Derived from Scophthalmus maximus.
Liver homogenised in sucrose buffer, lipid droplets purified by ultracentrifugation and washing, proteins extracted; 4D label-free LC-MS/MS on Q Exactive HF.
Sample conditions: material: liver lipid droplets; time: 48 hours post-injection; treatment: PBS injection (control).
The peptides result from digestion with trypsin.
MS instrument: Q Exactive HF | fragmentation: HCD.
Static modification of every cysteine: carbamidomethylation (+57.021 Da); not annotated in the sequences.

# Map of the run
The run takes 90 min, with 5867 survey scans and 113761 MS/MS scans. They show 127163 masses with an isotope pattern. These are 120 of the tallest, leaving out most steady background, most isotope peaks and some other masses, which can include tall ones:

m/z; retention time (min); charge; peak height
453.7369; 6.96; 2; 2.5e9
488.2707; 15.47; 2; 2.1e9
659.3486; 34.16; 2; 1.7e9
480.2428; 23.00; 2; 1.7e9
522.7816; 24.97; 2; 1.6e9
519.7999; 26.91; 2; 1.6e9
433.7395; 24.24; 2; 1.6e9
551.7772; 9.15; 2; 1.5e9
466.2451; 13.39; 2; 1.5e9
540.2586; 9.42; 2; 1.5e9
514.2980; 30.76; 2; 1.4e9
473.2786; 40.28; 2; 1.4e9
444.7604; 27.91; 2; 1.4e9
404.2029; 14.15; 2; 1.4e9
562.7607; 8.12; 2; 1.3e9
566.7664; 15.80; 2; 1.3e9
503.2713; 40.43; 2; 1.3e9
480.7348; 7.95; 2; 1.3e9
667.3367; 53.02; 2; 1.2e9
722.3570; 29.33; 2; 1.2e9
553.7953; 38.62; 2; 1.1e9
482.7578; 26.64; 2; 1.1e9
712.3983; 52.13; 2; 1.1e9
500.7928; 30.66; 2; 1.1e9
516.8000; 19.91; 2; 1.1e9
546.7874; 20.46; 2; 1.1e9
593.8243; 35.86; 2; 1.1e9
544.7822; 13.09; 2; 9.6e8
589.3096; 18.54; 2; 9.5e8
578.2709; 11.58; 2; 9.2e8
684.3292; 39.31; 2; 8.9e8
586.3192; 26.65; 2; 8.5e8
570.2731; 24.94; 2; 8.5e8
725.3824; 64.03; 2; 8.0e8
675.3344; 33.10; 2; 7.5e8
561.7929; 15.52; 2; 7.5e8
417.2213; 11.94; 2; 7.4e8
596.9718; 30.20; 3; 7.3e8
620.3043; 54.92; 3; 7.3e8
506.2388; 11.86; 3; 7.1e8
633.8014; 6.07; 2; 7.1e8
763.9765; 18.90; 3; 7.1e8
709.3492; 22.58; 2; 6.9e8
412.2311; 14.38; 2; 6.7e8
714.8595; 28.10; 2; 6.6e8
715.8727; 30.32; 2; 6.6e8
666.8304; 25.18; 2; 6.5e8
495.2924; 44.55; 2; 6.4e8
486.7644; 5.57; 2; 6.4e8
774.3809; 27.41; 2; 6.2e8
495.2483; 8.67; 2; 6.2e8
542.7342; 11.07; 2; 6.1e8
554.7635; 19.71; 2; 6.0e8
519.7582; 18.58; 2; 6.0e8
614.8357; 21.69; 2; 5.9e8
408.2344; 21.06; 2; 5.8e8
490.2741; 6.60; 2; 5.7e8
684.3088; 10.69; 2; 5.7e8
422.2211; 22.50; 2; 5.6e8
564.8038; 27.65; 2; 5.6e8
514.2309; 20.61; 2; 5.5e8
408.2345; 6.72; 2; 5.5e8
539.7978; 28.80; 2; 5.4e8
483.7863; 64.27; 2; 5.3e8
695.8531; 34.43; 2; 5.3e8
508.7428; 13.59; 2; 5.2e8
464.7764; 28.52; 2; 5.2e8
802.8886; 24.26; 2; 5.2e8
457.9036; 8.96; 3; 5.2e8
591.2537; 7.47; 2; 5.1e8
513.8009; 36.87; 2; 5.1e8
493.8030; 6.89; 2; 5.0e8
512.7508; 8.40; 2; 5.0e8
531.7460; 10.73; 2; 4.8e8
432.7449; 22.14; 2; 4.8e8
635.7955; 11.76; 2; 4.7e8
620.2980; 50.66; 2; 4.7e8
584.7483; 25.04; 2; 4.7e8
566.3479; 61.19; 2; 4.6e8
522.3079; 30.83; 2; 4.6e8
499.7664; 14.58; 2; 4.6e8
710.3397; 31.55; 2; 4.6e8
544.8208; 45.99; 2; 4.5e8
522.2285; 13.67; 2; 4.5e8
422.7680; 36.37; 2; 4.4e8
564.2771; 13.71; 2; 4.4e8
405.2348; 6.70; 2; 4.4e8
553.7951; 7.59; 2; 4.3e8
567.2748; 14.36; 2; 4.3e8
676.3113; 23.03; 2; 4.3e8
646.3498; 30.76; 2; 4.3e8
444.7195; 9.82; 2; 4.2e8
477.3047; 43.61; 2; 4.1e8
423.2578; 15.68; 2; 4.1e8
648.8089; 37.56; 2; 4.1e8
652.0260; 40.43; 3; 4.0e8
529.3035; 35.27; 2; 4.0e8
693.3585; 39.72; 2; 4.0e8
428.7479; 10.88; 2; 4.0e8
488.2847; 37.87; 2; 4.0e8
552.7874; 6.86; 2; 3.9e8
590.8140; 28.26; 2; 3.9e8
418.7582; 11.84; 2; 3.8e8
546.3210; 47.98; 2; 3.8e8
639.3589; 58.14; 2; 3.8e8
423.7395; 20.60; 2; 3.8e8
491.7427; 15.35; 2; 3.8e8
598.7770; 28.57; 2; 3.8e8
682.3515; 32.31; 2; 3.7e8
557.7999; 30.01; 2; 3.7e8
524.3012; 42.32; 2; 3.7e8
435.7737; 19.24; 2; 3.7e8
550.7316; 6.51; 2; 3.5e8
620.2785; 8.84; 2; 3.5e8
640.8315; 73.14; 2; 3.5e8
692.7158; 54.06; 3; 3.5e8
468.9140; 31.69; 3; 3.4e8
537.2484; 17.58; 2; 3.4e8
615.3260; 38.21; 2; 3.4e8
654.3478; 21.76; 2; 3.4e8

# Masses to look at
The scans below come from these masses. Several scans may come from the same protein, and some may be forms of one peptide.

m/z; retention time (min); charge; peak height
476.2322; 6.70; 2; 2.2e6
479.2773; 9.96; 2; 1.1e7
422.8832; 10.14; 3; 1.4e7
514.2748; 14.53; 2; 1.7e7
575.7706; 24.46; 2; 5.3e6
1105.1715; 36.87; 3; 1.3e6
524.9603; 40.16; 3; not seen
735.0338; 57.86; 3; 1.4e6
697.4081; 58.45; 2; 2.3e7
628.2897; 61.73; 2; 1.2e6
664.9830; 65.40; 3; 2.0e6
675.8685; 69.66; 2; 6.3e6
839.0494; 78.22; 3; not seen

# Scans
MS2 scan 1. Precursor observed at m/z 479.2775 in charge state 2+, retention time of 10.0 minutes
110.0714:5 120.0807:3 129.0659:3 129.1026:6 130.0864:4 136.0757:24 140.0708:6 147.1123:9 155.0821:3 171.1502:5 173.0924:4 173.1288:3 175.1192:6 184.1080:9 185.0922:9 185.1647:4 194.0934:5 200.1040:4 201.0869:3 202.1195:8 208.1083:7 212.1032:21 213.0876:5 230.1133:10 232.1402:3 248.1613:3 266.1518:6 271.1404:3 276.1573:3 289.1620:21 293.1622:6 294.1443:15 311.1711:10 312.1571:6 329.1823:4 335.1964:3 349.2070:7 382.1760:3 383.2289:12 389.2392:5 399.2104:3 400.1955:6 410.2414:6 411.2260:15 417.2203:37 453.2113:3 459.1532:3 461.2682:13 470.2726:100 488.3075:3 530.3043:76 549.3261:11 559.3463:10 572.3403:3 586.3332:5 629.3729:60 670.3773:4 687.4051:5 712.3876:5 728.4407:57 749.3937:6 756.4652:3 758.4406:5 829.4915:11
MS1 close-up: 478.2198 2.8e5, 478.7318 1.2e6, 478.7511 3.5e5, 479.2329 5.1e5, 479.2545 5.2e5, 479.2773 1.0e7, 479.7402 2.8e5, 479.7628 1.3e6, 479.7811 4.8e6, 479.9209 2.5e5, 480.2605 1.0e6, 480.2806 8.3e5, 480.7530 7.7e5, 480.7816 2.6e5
Fragment assignments: 175.1192: y1 +R; 232.1402: y2 +G; 289.1620: y3 +G; 417.2203: y4 +Q; 530.3043: y5 +L; 629.3729: y6 +V; 728.4407: y7 +V; 829.4915: y8 +T; 230.1133: b2 +QT; 329.1823: b3 +V; 399.2104: y4-H2O; 400.1955: y4-NH3; 212.1032: b2-H2O; 213.0876: b2-NH3; 311.1711: b3-H2O; 312.1571: b3-NH3; 410.2414: b4-H2O; 411.2260: b4-NH3; 202.1195: a2; 470.2726: parent-H2O++
Candidate peptides: {"QTVVLQGGR": "very strong, 99%"}
Protein: Ferroptosis suppressor protein 1 (aifm2, A0A2U9CEU8)

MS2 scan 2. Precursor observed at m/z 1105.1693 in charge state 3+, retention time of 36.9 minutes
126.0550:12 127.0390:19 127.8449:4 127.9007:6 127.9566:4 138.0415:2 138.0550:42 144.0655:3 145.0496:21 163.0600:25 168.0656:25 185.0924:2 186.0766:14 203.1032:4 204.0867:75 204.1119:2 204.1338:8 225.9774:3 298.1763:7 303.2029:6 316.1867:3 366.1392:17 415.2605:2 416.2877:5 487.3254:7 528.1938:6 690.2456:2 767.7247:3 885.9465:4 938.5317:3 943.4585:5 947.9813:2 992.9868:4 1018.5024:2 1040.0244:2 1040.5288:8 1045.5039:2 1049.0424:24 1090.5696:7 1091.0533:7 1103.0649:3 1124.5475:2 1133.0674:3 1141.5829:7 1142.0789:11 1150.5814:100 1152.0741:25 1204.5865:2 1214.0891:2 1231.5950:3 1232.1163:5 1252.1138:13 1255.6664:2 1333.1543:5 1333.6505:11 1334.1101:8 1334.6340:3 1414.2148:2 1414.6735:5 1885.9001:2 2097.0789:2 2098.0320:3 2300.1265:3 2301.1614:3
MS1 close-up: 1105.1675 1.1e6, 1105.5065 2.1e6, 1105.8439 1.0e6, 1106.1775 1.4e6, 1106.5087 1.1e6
Fragment assignments: 204.1338: y2 +GK; 303.2029: y3 +V; 416.2877: y4 +L; 487.3254: y5 +A; 938.5317: y9; 947.9813: y17++; 203.1032: b2 +TT; 316.1867: b3 +L; 415.2605: b4 +V; 1045.5039: b9; 185.0924: b2-H2O; 298.1763: b3-H2O; 138.0550: oxonium HexNAc fragment; 144.0655: oxonium HexNAc fragment; 168.0656: oxonium HexNAc-2H2O; 186.0766: oxonium HexNAc-H2O; 204.0867: oxonium HexNAc; 366.1392: oxonium HexHexNAc; 528.1938: oxonium Hex2HexNAc; 1049.0424: Y0++; 1150.5814: Y1++; 1252.1138: Y2++; 1333.1543: Y3++; 2097.0789: Y0; 2300.1265: Y1; 1333.6505: Y3++ 13C
Candidate peptides: {"TTLVDNNTWNNSHIALVGK and an N-glycan of composition HexNAc2Hex5 (+1216.423 Da), position not fixed by the fragments": "strong, 90%"}
Protein: Dolichyl-diphosphooligosaccharide--protein glycosyltransferase subunit STT3B (LOC118302363, A0A8D3E525)

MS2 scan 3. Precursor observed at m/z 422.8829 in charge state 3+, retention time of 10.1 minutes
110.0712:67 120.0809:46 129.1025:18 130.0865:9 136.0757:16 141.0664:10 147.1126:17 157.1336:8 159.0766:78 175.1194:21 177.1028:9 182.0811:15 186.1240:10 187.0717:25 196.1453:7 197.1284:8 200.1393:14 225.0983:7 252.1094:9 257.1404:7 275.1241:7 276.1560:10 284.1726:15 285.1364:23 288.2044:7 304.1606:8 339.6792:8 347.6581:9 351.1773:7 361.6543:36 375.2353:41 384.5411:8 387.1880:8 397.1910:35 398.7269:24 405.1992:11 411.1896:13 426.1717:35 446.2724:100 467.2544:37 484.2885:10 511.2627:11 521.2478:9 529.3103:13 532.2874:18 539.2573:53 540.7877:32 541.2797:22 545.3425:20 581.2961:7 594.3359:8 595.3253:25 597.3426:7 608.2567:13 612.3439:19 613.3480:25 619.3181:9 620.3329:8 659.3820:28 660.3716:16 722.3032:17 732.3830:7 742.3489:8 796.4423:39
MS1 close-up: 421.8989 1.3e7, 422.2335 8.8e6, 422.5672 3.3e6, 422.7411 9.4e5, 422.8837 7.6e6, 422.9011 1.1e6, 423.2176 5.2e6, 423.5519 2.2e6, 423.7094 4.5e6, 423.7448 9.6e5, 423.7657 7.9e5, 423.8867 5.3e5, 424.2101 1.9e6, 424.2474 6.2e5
Fragment assignments: 175.1194: y1 +R; 288.2044: y2 +L; 375.2353: y3 +S; 446.2724: y4 +A; 545.3425: y5 +V; 659.3820: y6 +N; 796.4423: y7 +H; 398.7269: y7++; 467.2544: y8++ +H; 540.7877: y9++ +F; 384.5411: y10+++ +A; 187.0717: b2 +DA; 608.2567: b5 +FHH; 722.3032: b6 +N; 361.6543: b6++; 411.1896: b7++ +V; 159.0766: a2; 252.1094: int(HN); 257.1404: int(FH-CO); 275.1241: int(HH); 285.1364: int(FH); 351.1773: int(HNV); 110.0712: immonium H; 120.0809: immonium F
Candidate peptides: {"DAFHHNVASLR": "very strong, 99%"}
Protein: Ferroptosis suppressor protein 1 (aifm2, A0A2U9CEU8)
Likely also present: HSSNLIQSLHK (3+), giving 147.1126: y1; 225.0983: b2; 284.1726: y2; 426.1717: b4; 484.2885: y4; 539.2573: b5; 612.3439: y5

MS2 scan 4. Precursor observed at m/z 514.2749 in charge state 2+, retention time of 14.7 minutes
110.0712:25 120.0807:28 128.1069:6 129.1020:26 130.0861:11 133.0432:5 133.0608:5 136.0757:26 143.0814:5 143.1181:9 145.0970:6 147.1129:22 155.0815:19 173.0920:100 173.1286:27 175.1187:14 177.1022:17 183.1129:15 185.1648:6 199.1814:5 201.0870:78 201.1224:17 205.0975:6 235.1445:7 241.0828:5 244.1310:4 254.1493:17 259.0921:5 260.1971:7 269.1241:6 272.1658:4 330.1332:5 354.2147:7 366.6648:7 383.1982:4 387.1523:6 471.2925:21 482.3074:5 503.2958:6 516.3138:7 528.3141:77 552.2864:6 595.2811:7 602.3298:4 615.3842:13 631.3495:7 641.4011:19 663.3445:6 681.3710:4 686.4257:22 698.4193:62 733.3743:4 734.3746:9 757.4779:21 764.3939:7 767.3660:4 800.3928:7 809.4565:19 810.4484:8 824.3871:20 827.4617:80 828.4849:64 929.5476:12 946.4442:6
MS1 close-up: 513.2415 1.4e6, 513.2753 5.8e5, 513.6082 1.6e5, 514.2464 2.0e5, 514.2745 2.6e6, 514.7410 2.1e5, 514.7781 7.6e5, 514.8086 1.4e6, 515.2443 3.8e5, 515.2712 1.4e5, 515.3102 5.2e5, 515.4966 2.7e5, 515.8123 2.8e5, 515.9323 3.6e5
Fragment assignments: 147.1129: y1 +K; 260.1971: y2 +I; 471.2925: y4 +PN; 528.3141: y5 +G; 641.4011: y6 +L; 698.4193: y7 +G; 827.4617: y8 +E; 201.0870: b2 +AE; 330.1332: b3 +E; 387.1523: b4 +G; 129.1020: y1-H2O; 130.0861: y1-NH3; 809.4565: y8-H2O; 173.0920: a2; 155.0815: int(GP); 241.0828: int(EE-H2O); 259.0921: int(EE); 269.1241: int(GPN)
Candidate peptides: {"AEEGLGPNIK": "very strong, 99%"}
Protein: Dolichyl-diphosphooligosaccharide--protein glycosyltransferase subunit STT3B (LOC118302363, A0A8D3E525)

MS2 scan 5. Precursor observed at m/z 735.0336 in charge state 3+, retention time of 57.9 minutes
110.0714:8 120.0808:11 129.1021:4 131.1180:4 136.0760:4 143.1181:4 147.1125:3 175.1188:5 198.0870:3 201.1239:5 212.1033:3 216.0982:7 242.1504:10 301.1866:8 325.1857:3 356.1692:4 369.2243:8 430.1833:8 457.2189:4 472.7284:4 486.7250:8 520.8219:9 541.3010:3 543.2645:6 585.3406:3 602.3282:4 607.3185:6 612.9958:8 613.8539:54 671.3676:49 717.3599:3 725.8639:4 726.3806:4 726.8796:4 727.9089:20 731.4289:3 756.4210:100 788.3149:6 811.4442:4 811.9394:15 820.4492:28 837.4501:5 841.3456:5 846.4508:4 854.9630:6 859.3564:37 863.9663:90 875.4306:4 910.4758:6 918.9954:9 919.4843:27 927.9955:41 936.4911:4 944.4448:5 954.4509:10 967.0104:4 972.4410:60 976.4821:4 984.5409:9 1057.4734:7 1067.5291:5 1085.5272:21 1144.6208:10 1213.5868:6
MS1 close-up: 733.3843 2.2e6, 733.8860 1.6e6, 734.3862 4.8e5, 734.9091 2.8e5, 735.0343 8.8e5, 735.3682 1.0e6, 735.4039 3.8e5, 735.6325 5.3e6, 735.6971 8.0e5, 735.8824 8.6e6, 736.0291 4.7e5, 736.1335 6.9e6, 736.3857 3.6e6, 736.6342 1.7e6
Fragment assignments: 147.1125: y1 +K; 301.1866: y3 +PG; 602.3282: y6 +GPF; 717.3599: y7 +D; 875.4306: y9 +GT; 976.4821: y10 +T; 129.1021: y1-H2O; 936.4911: b8-H2O; 201.1239: a2; 110.0714: immonium H; 120.0808: immonium F
Candidate peptides: {"EVQFSHLILCTGTDGPFPGK": "strong, 90%"}
Protein: Ferroptosis suppressor protein 1 (aifm2, A0A2U9CEU8)

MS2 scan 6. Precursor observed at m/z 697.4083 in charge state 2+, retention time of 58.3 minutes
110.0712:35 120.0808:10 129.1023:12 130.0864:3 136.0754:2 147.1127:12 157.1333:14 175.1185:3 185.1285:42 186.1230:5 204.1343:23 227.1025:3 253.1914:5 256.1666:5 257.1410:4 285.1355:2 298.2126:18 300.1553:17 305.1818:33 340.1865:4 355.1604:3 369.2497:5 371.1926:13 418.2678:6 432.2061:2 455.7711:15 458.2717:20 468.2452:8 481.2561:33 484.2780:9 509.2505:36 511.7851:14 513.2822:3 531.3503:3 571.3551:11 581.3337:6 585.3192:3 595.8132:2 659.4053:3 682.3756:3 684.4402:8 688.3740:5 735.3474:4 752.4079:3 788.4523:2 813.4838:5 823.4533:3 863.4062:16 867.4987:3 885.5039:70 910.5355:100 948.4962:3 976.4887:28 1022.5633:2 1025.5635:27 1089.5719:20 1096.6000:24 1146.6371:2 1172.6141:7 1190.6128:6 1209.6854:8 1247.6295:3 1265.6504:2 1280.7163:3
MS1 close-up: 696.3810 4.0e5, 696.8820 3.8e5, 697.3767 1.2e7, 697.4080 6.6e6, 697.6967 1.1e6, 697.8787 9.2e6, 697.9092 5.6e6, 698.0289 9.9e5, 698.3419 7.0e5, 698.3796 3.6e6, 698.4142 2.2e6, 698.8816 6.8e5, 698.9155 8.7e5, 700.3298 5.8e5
Fragment assignments: 175.1185: y1 +R; 458.2717: y4 +PSV; 571.3551: y5 +L; 684.4402: y6 +L; 813.4838: y7 +E; 910.5355: y8 +P; 455.7711: y8++; 1025.5635: y9 +D; 513.2822: y9++; 1096.6000: y10 +A; 1209.6854: y11 +L; 1280.7163: y12 +A; 185.1285: b2 +IA; 298.2126: b3 +L; 369.2497: b4 +A; 484.2780: b5 +D; 581.3337: b6 +P; 823.4533: b8 +EL; 157.1333: a2; 227.1025: int(PE); 256.1666: int(ALA); 300.1553: int(LAD); 340.1865: int(PEL); 371.1926: int(ALAD)
Candidate peptides: {"IALADPELLPSVR": "very strong, 99%"}
Protein: Ferroptosis suppressor protein 1 (aifm2, A0A2U9CEU8)

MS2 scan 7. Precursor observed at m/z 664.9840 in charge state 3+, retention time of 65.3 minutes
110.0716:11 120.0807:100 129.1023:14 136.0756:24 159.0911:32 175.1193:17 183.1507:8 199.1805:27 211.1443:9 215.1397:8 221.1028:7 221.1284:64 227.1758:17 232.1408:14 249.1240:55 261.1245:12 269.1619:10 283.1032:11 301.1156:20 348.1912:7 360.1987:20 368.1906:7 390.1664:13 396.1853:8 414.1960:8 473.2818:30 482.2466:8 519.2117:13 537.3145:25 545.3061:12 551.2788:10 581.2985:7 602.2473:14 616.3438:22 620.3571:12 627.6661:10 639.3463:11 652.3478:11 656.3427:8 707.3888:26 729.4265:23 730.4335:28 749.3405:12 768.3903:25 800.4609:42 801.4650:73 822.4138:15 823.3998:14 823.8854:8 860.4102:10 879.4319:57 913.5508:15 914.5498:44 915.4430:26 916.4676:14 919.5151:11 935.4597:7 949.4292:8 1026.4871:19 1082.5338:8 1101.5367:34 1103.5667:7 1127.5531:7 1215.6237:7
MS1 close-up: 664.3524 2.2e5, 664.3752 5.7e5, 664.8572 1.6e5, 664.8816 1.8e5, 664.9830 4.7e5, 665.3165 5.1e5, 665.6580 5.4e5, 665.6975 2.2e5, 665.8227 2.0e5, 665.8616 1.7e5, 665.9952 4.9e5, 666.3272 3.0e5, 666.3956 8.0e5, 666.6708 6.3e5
Fragment assignments: 175.1193: y1 +R; 232.1408: y2 +G; 360.1987: y3 +Q; 473.2818: y4 +L; 620.3571: y5 +F; 707.3888: y6 +S; 822.4138: y7 +D; 879.4319: y8 +G; 1026.4871: y9 +F; 1127.5531: y10 +T; 249.1240: b2 +TF; 348.1912: b3 +V; 949.4292: b8-H2O; 221.1284: a2; 390.1664: int(PYE); 519.2117: int(PYEE); 120.0807: immonium F; 136.0756: immonium Y
Candidate peptides: {"TFVPYEETFGDSFLQGR": "very strong, 99%"}
Protein: Ferroptosis suppressor protein 1 (aifm2, A0A2U9CEU8)

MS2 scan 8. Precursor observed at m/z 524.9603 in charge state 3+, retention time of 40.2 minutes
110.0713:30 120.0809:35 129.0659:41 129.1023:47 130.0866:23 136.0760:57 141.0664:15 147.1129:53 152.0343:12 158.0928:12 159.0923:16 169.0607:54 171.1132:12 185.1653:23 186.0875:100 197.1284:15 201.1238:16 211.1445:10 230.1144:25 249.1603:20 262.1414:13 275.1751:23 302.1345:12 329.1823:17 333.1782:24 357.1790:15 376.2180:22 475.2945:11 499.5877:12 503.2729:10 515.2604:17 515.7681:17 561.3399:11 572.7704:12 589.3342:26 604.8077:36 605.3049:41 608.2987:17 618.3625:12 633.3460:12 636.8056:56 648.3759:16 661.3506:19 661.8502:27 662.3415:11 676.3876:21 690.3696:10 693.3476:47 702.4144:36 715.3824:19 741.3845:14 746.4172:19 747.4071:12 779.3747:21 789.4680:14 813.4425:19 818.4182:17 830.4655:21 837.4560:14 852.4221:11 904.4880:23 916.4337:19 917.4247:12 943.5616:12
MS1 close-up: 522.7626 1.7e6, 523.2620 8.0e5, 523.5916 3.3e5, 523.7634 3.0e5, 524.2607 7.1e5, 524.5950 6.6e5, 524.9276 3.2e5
Fragment assignments: 147.1129: y1 +K; 275.1751: y2 +Q; 376.2180: y3 +T; 475.2945: y4 +V; 589.3342: y5 +N; 702.4144: y6 +L; 830.4655: y7 +Q; 943.5616: y8 +L; 302.1345: b3 +VSD; 129.1023: y1-H2O; 130.0866: y1-NH3; 813.4425: y7-NH3
Candidate peptides: {"VSDLSQLQLNVTQK": "very strong, 99%"}
Protein: Ferroptosis suppressor protein 1 (aifm2, A0A2U9CEU8)

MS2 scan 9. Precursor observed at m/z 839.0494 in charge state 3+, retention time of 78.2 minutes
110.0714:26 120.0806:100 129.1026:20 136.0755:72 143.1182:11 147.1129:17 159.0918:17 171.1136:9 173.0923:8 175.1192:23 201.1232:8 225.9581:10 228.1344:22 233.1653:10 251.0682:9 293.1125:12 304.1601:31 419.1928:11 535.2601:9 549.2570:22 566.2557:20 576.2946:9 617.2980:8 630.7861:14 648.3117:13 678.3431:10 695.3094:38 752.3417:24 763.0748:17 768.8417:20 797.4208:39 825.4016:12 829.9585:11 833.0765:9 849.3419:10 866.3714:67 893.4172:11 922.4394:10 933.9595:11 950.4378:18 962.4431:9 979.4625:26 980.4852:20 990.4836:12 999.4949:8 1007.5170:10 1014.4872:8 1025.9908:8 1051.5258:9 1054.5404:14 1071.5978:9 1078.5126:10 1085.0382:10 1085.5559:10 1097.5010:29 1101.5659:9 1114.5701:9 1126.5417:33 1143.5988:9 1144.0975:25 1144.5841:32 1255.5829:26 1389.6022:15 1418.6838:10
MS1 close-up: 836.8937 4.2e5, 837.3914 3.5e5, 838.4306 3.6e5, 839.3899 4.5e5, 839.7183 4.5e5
Fragment assignments: 175.1192: y1 +R; 304.1601: y2 +E; 419.1928: y3 +D; 566.2557: y4 +F; 752.3417: y5 +W; 866.3714: y6 +N; 979.4625: y7 +L; 1126.5417: y8 +F; 1255.5829: y9 +E; 576.2946: b5; 893.4172: b8 +TTN[+0.9840]; 950.4378: b9 +G; 1097.5010: b10 +F; 549.2570: b10++; 630.7861: b11++ +Y; 1389.6022: b12 +E; 695.3094: b12++; 768.8417: b13++ +F; 849.3419: y6-NH3; 962.4431: y7-NH3; 922.4394: a9; 228.1344: int(LN); 293.1125: int(YE); 110.0714: immonium H; 120.0806: immonium F; 136.0755: immonium Y; 159.0918: immonium W
Candidate peptides: {"STHHLTTN[+0.9840]GFYEFLNWFDER": "strong, 95%"}
Protein: Dolichyl-diphosphooligosaccharide--protein glycosyltransferase subunit STT3B (LOC118302363, A0A8D3E525)

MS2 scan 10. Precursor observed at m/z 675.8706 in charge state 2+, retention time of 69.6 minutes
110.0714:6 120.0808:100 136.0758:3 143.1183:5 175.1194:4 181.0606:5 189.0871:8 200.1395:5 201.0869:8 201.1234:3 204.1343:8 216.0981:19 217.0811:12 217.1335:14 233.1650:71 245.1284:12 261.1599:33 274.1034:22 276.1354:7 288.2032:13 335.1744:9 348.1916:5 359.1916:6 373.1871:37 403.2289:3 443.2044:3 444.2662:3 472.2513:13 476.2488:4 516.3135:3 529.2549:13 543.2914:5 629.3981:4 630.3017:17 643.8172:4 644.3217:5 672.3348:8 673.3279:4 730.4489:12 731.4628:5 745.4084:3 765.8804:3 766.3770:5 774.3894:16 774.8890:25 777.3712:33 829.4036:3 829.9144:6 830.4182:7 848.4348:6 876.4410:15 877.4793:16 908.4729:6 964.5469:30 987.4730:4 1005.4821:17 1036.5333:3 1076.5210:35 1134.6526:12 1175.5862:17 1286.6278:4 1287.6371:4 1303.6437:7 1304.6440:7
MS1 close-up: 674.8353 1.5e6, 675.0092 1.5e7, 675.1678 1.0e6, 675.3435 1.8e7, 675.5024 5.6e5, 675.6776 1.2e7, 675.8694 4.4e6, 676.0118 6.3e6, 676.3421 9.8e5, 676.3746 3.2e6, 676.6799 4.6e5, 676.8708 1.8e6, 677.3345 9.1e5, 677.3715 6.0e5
Fragment assignments: 175.1194: y1 +R; 288.2032: y2 +L; 403.2289: y3 +D; 516.3135: y4 +I; 629.3981: y5 +L; 730.4489: y6 +T; 964.5469: y8 +SF; 1134.6526: y10 +GL; 217.0811: b2 +SE; 274.1034: b3 +G; 189.0871: a2; 120.0808: immonium F
Candidate peptides: {"SEGLSFTLIDLR": "very strong, 99%"}
Protein: Ferroptosis suppressor protein 1 (aifm2, A0A2U9CEU8)
Likely also present: FLSQPFQVAEVFTGHMGK (3+), giving 204.1343: y2; 261.1599: b2; 335.1744: y3; 348.1916: b3; 476.2488: b4; 529.2549: y5; 630.3017: y6; 777.3712: y7; 848.4348: b7; 876.4410: y8; 1005.4821: y9; 1076.5210: y10; 1175.5862: y11; 1303.6437: y12

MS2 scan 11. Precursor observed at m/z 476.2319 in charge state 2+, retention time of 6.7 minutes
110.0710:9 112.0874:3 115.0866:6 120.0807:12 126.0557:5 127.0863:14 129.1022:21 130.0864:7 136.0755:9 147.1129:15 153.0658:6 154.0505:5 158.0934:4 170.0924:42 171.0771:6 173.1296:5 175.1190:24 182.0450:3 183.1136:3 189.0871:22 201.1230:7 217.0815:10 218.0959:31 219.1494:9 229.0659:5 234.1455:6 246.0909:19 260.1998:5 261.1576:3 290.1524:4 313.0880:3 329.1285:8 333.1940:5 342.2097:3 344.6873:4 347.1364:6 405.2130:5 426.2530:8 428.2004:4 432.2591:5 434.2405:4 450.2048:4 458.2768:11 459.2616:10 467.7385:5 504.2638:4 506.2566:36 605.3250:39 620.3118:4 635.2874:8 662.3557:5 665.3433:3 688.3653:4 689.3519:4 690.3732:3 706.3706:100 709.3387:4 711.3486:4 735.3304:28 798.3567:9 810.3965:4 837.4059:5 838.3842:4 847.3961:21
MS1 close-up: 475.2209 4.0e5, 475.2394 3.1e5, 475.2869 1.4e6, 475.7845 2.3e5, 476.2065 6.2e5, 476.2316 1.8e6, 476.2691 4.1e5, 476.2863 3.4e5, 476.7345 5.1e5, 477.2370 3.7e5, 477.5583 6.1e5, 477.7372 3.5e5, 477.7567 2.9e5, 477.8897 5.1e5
Fragment assignments: 175.1190: y1 +R; 405.2130: y3 +TE; 506.2566: y4 +T; 605.3250: y5 +V; 706.3706: y6 +T; 837.4059: y7 +M; 246.0909: b2 +NM; 347.1364: b3 +T; 158.0934: y1-NH3; 688.3653: y6-H2O; 689.3519: y6-NH3; 344.6873: y6-H2O++; 229.0659: b2-NH3; 329.1285: b3-H2O; 428.2004: b4-H2O; 218.0959: a2; 173.1296: int(TV-CO); 183.1136: int(TV-H2O); 201.1230: int(TV); 112.0874: immonium R-NH3
Candidate peptides: {"NMTVTTER": "very strong, 99%"}
Protein: Ferroptosis suppressor protein 1 (aifm2, A0A2U9CEU8)

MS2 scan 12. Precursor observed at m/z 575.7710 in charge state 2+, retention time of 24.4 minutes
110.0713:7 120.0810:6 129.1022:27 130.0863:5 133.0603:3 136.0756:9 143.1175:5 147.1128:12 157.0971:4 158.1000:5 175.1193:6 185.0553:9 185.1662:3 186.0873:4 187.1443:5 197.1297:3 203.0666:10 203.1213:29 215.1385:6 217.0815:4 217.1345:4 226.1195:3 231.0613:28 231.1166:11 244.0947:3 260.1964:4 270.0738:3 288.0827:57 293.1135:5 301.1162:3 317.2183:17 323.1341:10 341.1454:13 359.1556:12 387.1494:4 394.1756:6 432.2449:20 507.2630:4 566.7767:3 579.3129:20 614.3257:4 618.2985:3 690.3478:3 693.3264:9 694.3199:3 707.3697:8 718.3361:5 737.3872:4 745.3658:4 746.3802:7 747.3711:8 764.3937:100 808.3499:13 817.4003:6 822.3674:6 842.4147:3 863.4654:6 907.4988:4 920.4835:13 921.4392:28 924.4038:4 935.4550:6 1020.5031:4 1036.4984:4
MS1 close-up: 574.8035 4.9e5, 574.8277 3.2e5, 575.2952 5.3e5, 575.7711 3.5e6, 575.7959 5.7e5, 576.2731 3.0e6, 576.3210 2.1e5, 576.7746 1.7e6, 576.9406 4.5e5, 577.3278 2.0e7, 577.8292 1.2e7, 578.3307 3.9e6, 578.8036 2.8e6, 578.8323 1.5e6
Fragment assignments: 147.1128: y1 +K; 260.1964: y2 +L; 317.2183: y3 +G; 432.2449: y4 +N[+0.9840]; 579.3129: y5 +F; 707.3697: y6 +Q; 764.3937: y7 +G; 863.4654: y8 +V; 920.4835: y9 +G; 231.0613: b2 +DD; 288.0827: b3 +G; 387.1494: b4 +V; 129.1022: y1-H2O; 130.0863: y1-NH3; 690.3478: y6-NH3; 747.3711: y7-NH3; 270.0738: b3-H2O; 203.0666: a2; 359.1556: a4; 157.0971: int(GV); 186.0873: int(GQ); 120.0810: immonium F
Candidate peptides: {"DDGVGQFN[+0.9840]GLK": "very strong, 99%"}
Protein: Ferroptosis suppressor protein 1 (aifm2, A0A2U9CEU8)

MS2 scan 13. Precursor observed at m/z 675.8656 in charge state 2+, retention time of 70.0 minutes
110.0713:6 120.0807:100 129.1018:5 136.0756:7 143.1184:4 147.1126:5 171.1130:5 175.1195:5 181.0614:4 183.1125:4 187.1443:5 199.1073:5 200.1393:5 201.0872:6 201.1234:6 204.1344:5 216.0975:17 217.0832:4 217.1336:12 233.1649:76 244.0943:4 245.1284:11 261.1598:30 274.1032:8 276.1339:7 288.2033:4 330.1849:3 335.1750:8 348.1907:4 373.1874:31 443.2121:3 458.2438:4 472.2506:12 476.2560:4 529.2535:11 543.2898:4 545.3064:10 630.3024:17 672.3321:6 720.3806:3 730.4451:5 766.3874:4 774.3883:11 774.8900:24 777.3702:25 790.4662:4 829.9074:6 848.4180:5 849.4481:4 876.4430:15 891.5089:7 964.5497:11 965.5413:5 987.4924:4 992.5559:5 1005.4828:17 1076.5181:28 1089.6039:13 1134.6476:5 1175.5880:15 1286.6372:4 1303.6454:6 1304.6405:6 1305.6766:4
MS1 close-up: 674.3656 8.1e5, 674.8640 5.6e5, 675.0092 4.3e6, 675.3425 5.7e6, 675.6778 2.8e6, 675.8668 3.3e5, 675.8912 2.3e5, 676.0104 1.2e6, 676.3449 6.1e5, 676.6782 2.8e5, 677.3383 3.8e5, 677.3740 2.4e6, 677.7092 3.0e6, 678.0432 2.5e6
Same precursor as scan 10 and at about the same time. Shared peaks include that scan's b2, b3, y1, y2, y6, y8 and y10.
Fragment assignments: 175.1195: y1 +R; 288.2033: y2 +L; 730.4451: y6; 964.5497: y8 +SF; 1134.6476: y10 +GL; 217.0832: b2 +SE; 274.1032: b3 +G; 120.0807: immonium F
Candidate peptides: {"SEGLSFTLIDLR": "very strong, 98%"}
Protein: Ferroptosis suppressor protein 1 (aifm2, A0A2U9CEU8)
Likely also present: FLSQPFQVAEVFTGHMGK (3+), giving 147.1126: y1; 204.1344: y2; 261.1598: b2; 335.1750: y3; 348.1907: b3; 529.2535: y5; 630.3024: y6; 777.3702: y7; 876.4430: y8; 1005.4828: y9; 1076.5181: y10; 1175.5880: y11; 1303.6454: y12

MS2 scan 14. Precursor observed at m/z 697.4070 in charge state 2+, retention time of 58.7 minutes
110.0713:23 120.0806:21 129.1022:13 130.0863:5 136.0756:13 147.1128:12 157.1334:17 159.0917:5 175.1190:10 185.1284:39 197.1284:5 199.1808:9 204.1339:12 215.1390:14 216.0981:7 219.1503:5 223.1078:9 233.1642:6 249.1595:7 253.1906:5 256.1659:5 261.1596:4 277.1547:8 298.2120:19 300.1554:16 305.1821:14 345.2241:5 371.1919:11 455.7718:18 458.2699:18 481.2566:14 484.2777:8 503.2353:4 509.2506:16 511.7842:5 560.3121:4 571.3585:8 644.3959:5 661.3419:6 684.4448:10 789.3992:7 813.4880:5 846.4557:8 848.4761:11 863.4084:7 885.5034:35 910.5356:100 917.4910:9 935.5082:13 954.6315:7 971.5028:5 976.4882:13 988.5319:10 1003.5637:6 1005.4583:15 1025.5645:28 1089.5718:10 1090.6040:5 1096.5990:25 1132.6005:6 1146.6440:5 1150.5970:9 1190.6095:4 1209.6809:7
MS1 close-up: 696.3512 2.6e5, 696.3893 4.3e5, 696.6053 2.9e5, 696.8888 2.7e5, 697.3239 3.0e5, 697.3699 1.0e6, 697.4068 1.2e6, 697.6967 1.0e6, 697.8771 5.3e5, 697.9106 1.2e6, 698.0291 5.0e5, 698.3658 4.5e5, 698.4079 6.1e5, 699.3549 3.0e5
Same precursor as scan 6 and at about the same time. Recurring here: that scan's y5, y6, y7, y8, y8++, y9, y10 and y11.
Fragment assignments: 175.1190: y1 +R; 458.2699: y4 +PSV; 571.3585: y5 +L; 684.4448: y6 +L; 813.4880: y7 +E; 910.5356: y8 +P; 455.7718: y8++; 1025.5645: y9 +D; 1096.5990: y10 +A; 1209.6809: y11 +L; 185.1284: b2 +IA; 298.2120: b3 +L; 484.2777: b5 +AD; 157.1334: a2; 256.1659: int(ALA); 300.1554: int(LAD); 371.1919: int(ALAD)
Candidate peptides: {"IALADPELLPSVR": "very strong, 99%"}
Protein: Ferroptosis suppressor protein 1 (aifm2, A0A2U9CEU8)
Likely also present: EISQSGFWIGLR (2+), giving 345.2241: y3; 848.4761: y7; 935.5082: y8; 1150.5970: y10

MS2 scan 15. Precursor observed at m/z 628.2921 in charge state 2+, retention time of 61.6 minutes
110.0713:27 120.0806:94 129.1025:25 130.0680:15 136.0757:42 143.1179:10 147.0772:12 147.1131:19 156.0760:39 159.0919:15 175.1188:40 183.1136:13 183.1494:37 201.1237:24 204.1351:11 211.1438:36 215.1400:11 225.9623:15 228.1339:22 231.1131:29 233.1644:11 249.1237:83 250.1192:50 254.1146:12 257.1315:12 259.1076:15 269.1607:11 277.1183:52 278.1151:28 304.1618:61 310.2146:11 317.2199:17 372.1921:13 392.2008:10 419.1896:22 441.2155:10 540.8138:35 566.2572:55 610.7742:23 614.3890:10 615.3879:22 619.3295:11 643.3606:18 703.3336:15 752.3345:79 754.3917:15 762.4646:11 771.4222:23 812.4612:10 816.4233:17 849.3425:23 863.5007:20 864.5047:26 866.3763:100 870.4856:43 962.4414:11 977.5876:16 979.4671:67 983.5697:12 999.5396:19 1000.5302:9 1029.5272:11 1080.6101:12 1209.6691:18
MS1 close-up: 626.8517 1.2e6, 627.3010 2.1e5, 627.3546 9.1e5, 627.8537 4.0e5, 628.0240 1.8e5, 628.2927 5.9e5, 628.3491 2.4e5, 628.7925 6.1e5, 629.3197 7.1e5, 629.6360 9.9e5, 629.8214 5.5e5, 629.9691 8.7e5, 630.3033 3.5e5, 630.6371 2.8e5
Compared with scan 9, the neutral mass is about 1259.56 Da lighter. The peaks in common include that scan's y1, y2, y3, y4, y5, y6 and y7.
Fragment assignments: 175.1188: y1 +R; 304.1618: y2 +E; 419.1896: y3 +D; 566.2572: y4 +F; 752.3345: y5 +W; 866.3763: y6 +N; 979.4671: y7 +L; 277.1183: b2 +EF; 962.4414: y7-NH3; 259.1076: b2-H2O; 372.1921: b3-H2O; 249.1237: a2; 228.1339: int(LN); 120.0806: immonium F; 159.0919: immonium W
Candidate peptides: {"EFLNWFDER": "very strong, 99%"}
Protein: Dolichyl-diphosphooligosaccharide--protein glycosyltransferase subunit STT3B (LOC118302363, A0A8D3E525)

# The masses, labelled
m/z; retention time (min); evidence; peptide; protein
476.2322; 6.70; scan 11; NMTVTTER; aifm2
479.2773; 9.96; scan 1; QTVVLQGGR; aifm2
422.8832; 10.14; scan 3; DAFHHNVASLR; aifm2
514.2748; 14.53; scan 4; AEEGLGPNIK; Dolichyl-diphosphooligosaccharide--protein glycosyltransferase subunit STT3B (A0A8D3E525)
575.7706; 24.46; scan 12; DDGVGQFN[+0.9840]GLK; aifm2
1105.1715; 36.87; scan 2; TTLVDNNTWNNSHIALVGK, carrying an N-glycan of composition HexNAc2Hex5 (+1216.423 Da) at an undetermined site; Dolichyl-diphosphooligosaccharide--protein glycosyltransferase subunit STT3B (A0A8D3E525)
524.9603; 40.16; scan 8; VSDLSQLQLNVTQK; aifm2
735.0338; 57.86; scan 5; EVQFSHLILCTGTDGPFPGK; aifm2
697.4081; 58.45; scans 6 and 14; IALADPELLPSVR; aifm2
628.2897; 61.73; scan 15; EFLNWFDER; Dolichyl-diphosphooligosaccharide--protein glycosyltransferase subunit STT3B (A0A8D3E525)
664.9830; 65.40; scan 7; TFVPYEETFGDSFLQGR; aifm2
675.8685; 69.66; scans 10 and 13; SEGLSFTLIDLR; aifm2
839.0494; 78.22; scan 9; STHHLTTN[+0.9840]GFYEFLNWFDER; Dolichyl-diphosphooligosaccharide--protein glycosyltransferase subunit STT3B (A0A8D3E525)

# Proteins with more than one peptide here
- Scans 1, 3, 5, 6, 7, 8, 10, 11, 12, 13 and 14: 9 peptides of Ferroptosis suppressor protein 1 (aifm2, A0A2U9CEU8). These scans cover residues 30-52, 63-79, 88-116, 175-187, 207-228 and 334-344 of its 372 residues.
- Scans 2, 4, 9 and 15: 4 peptides of Dolichyl-diphosphooligosaccharide--protein glycosyltransferase subunit STT3B (LOC118302363, A0A8D3E525). These scans cover residues 106-125, 523-532 and 614-632 of its 821 residues.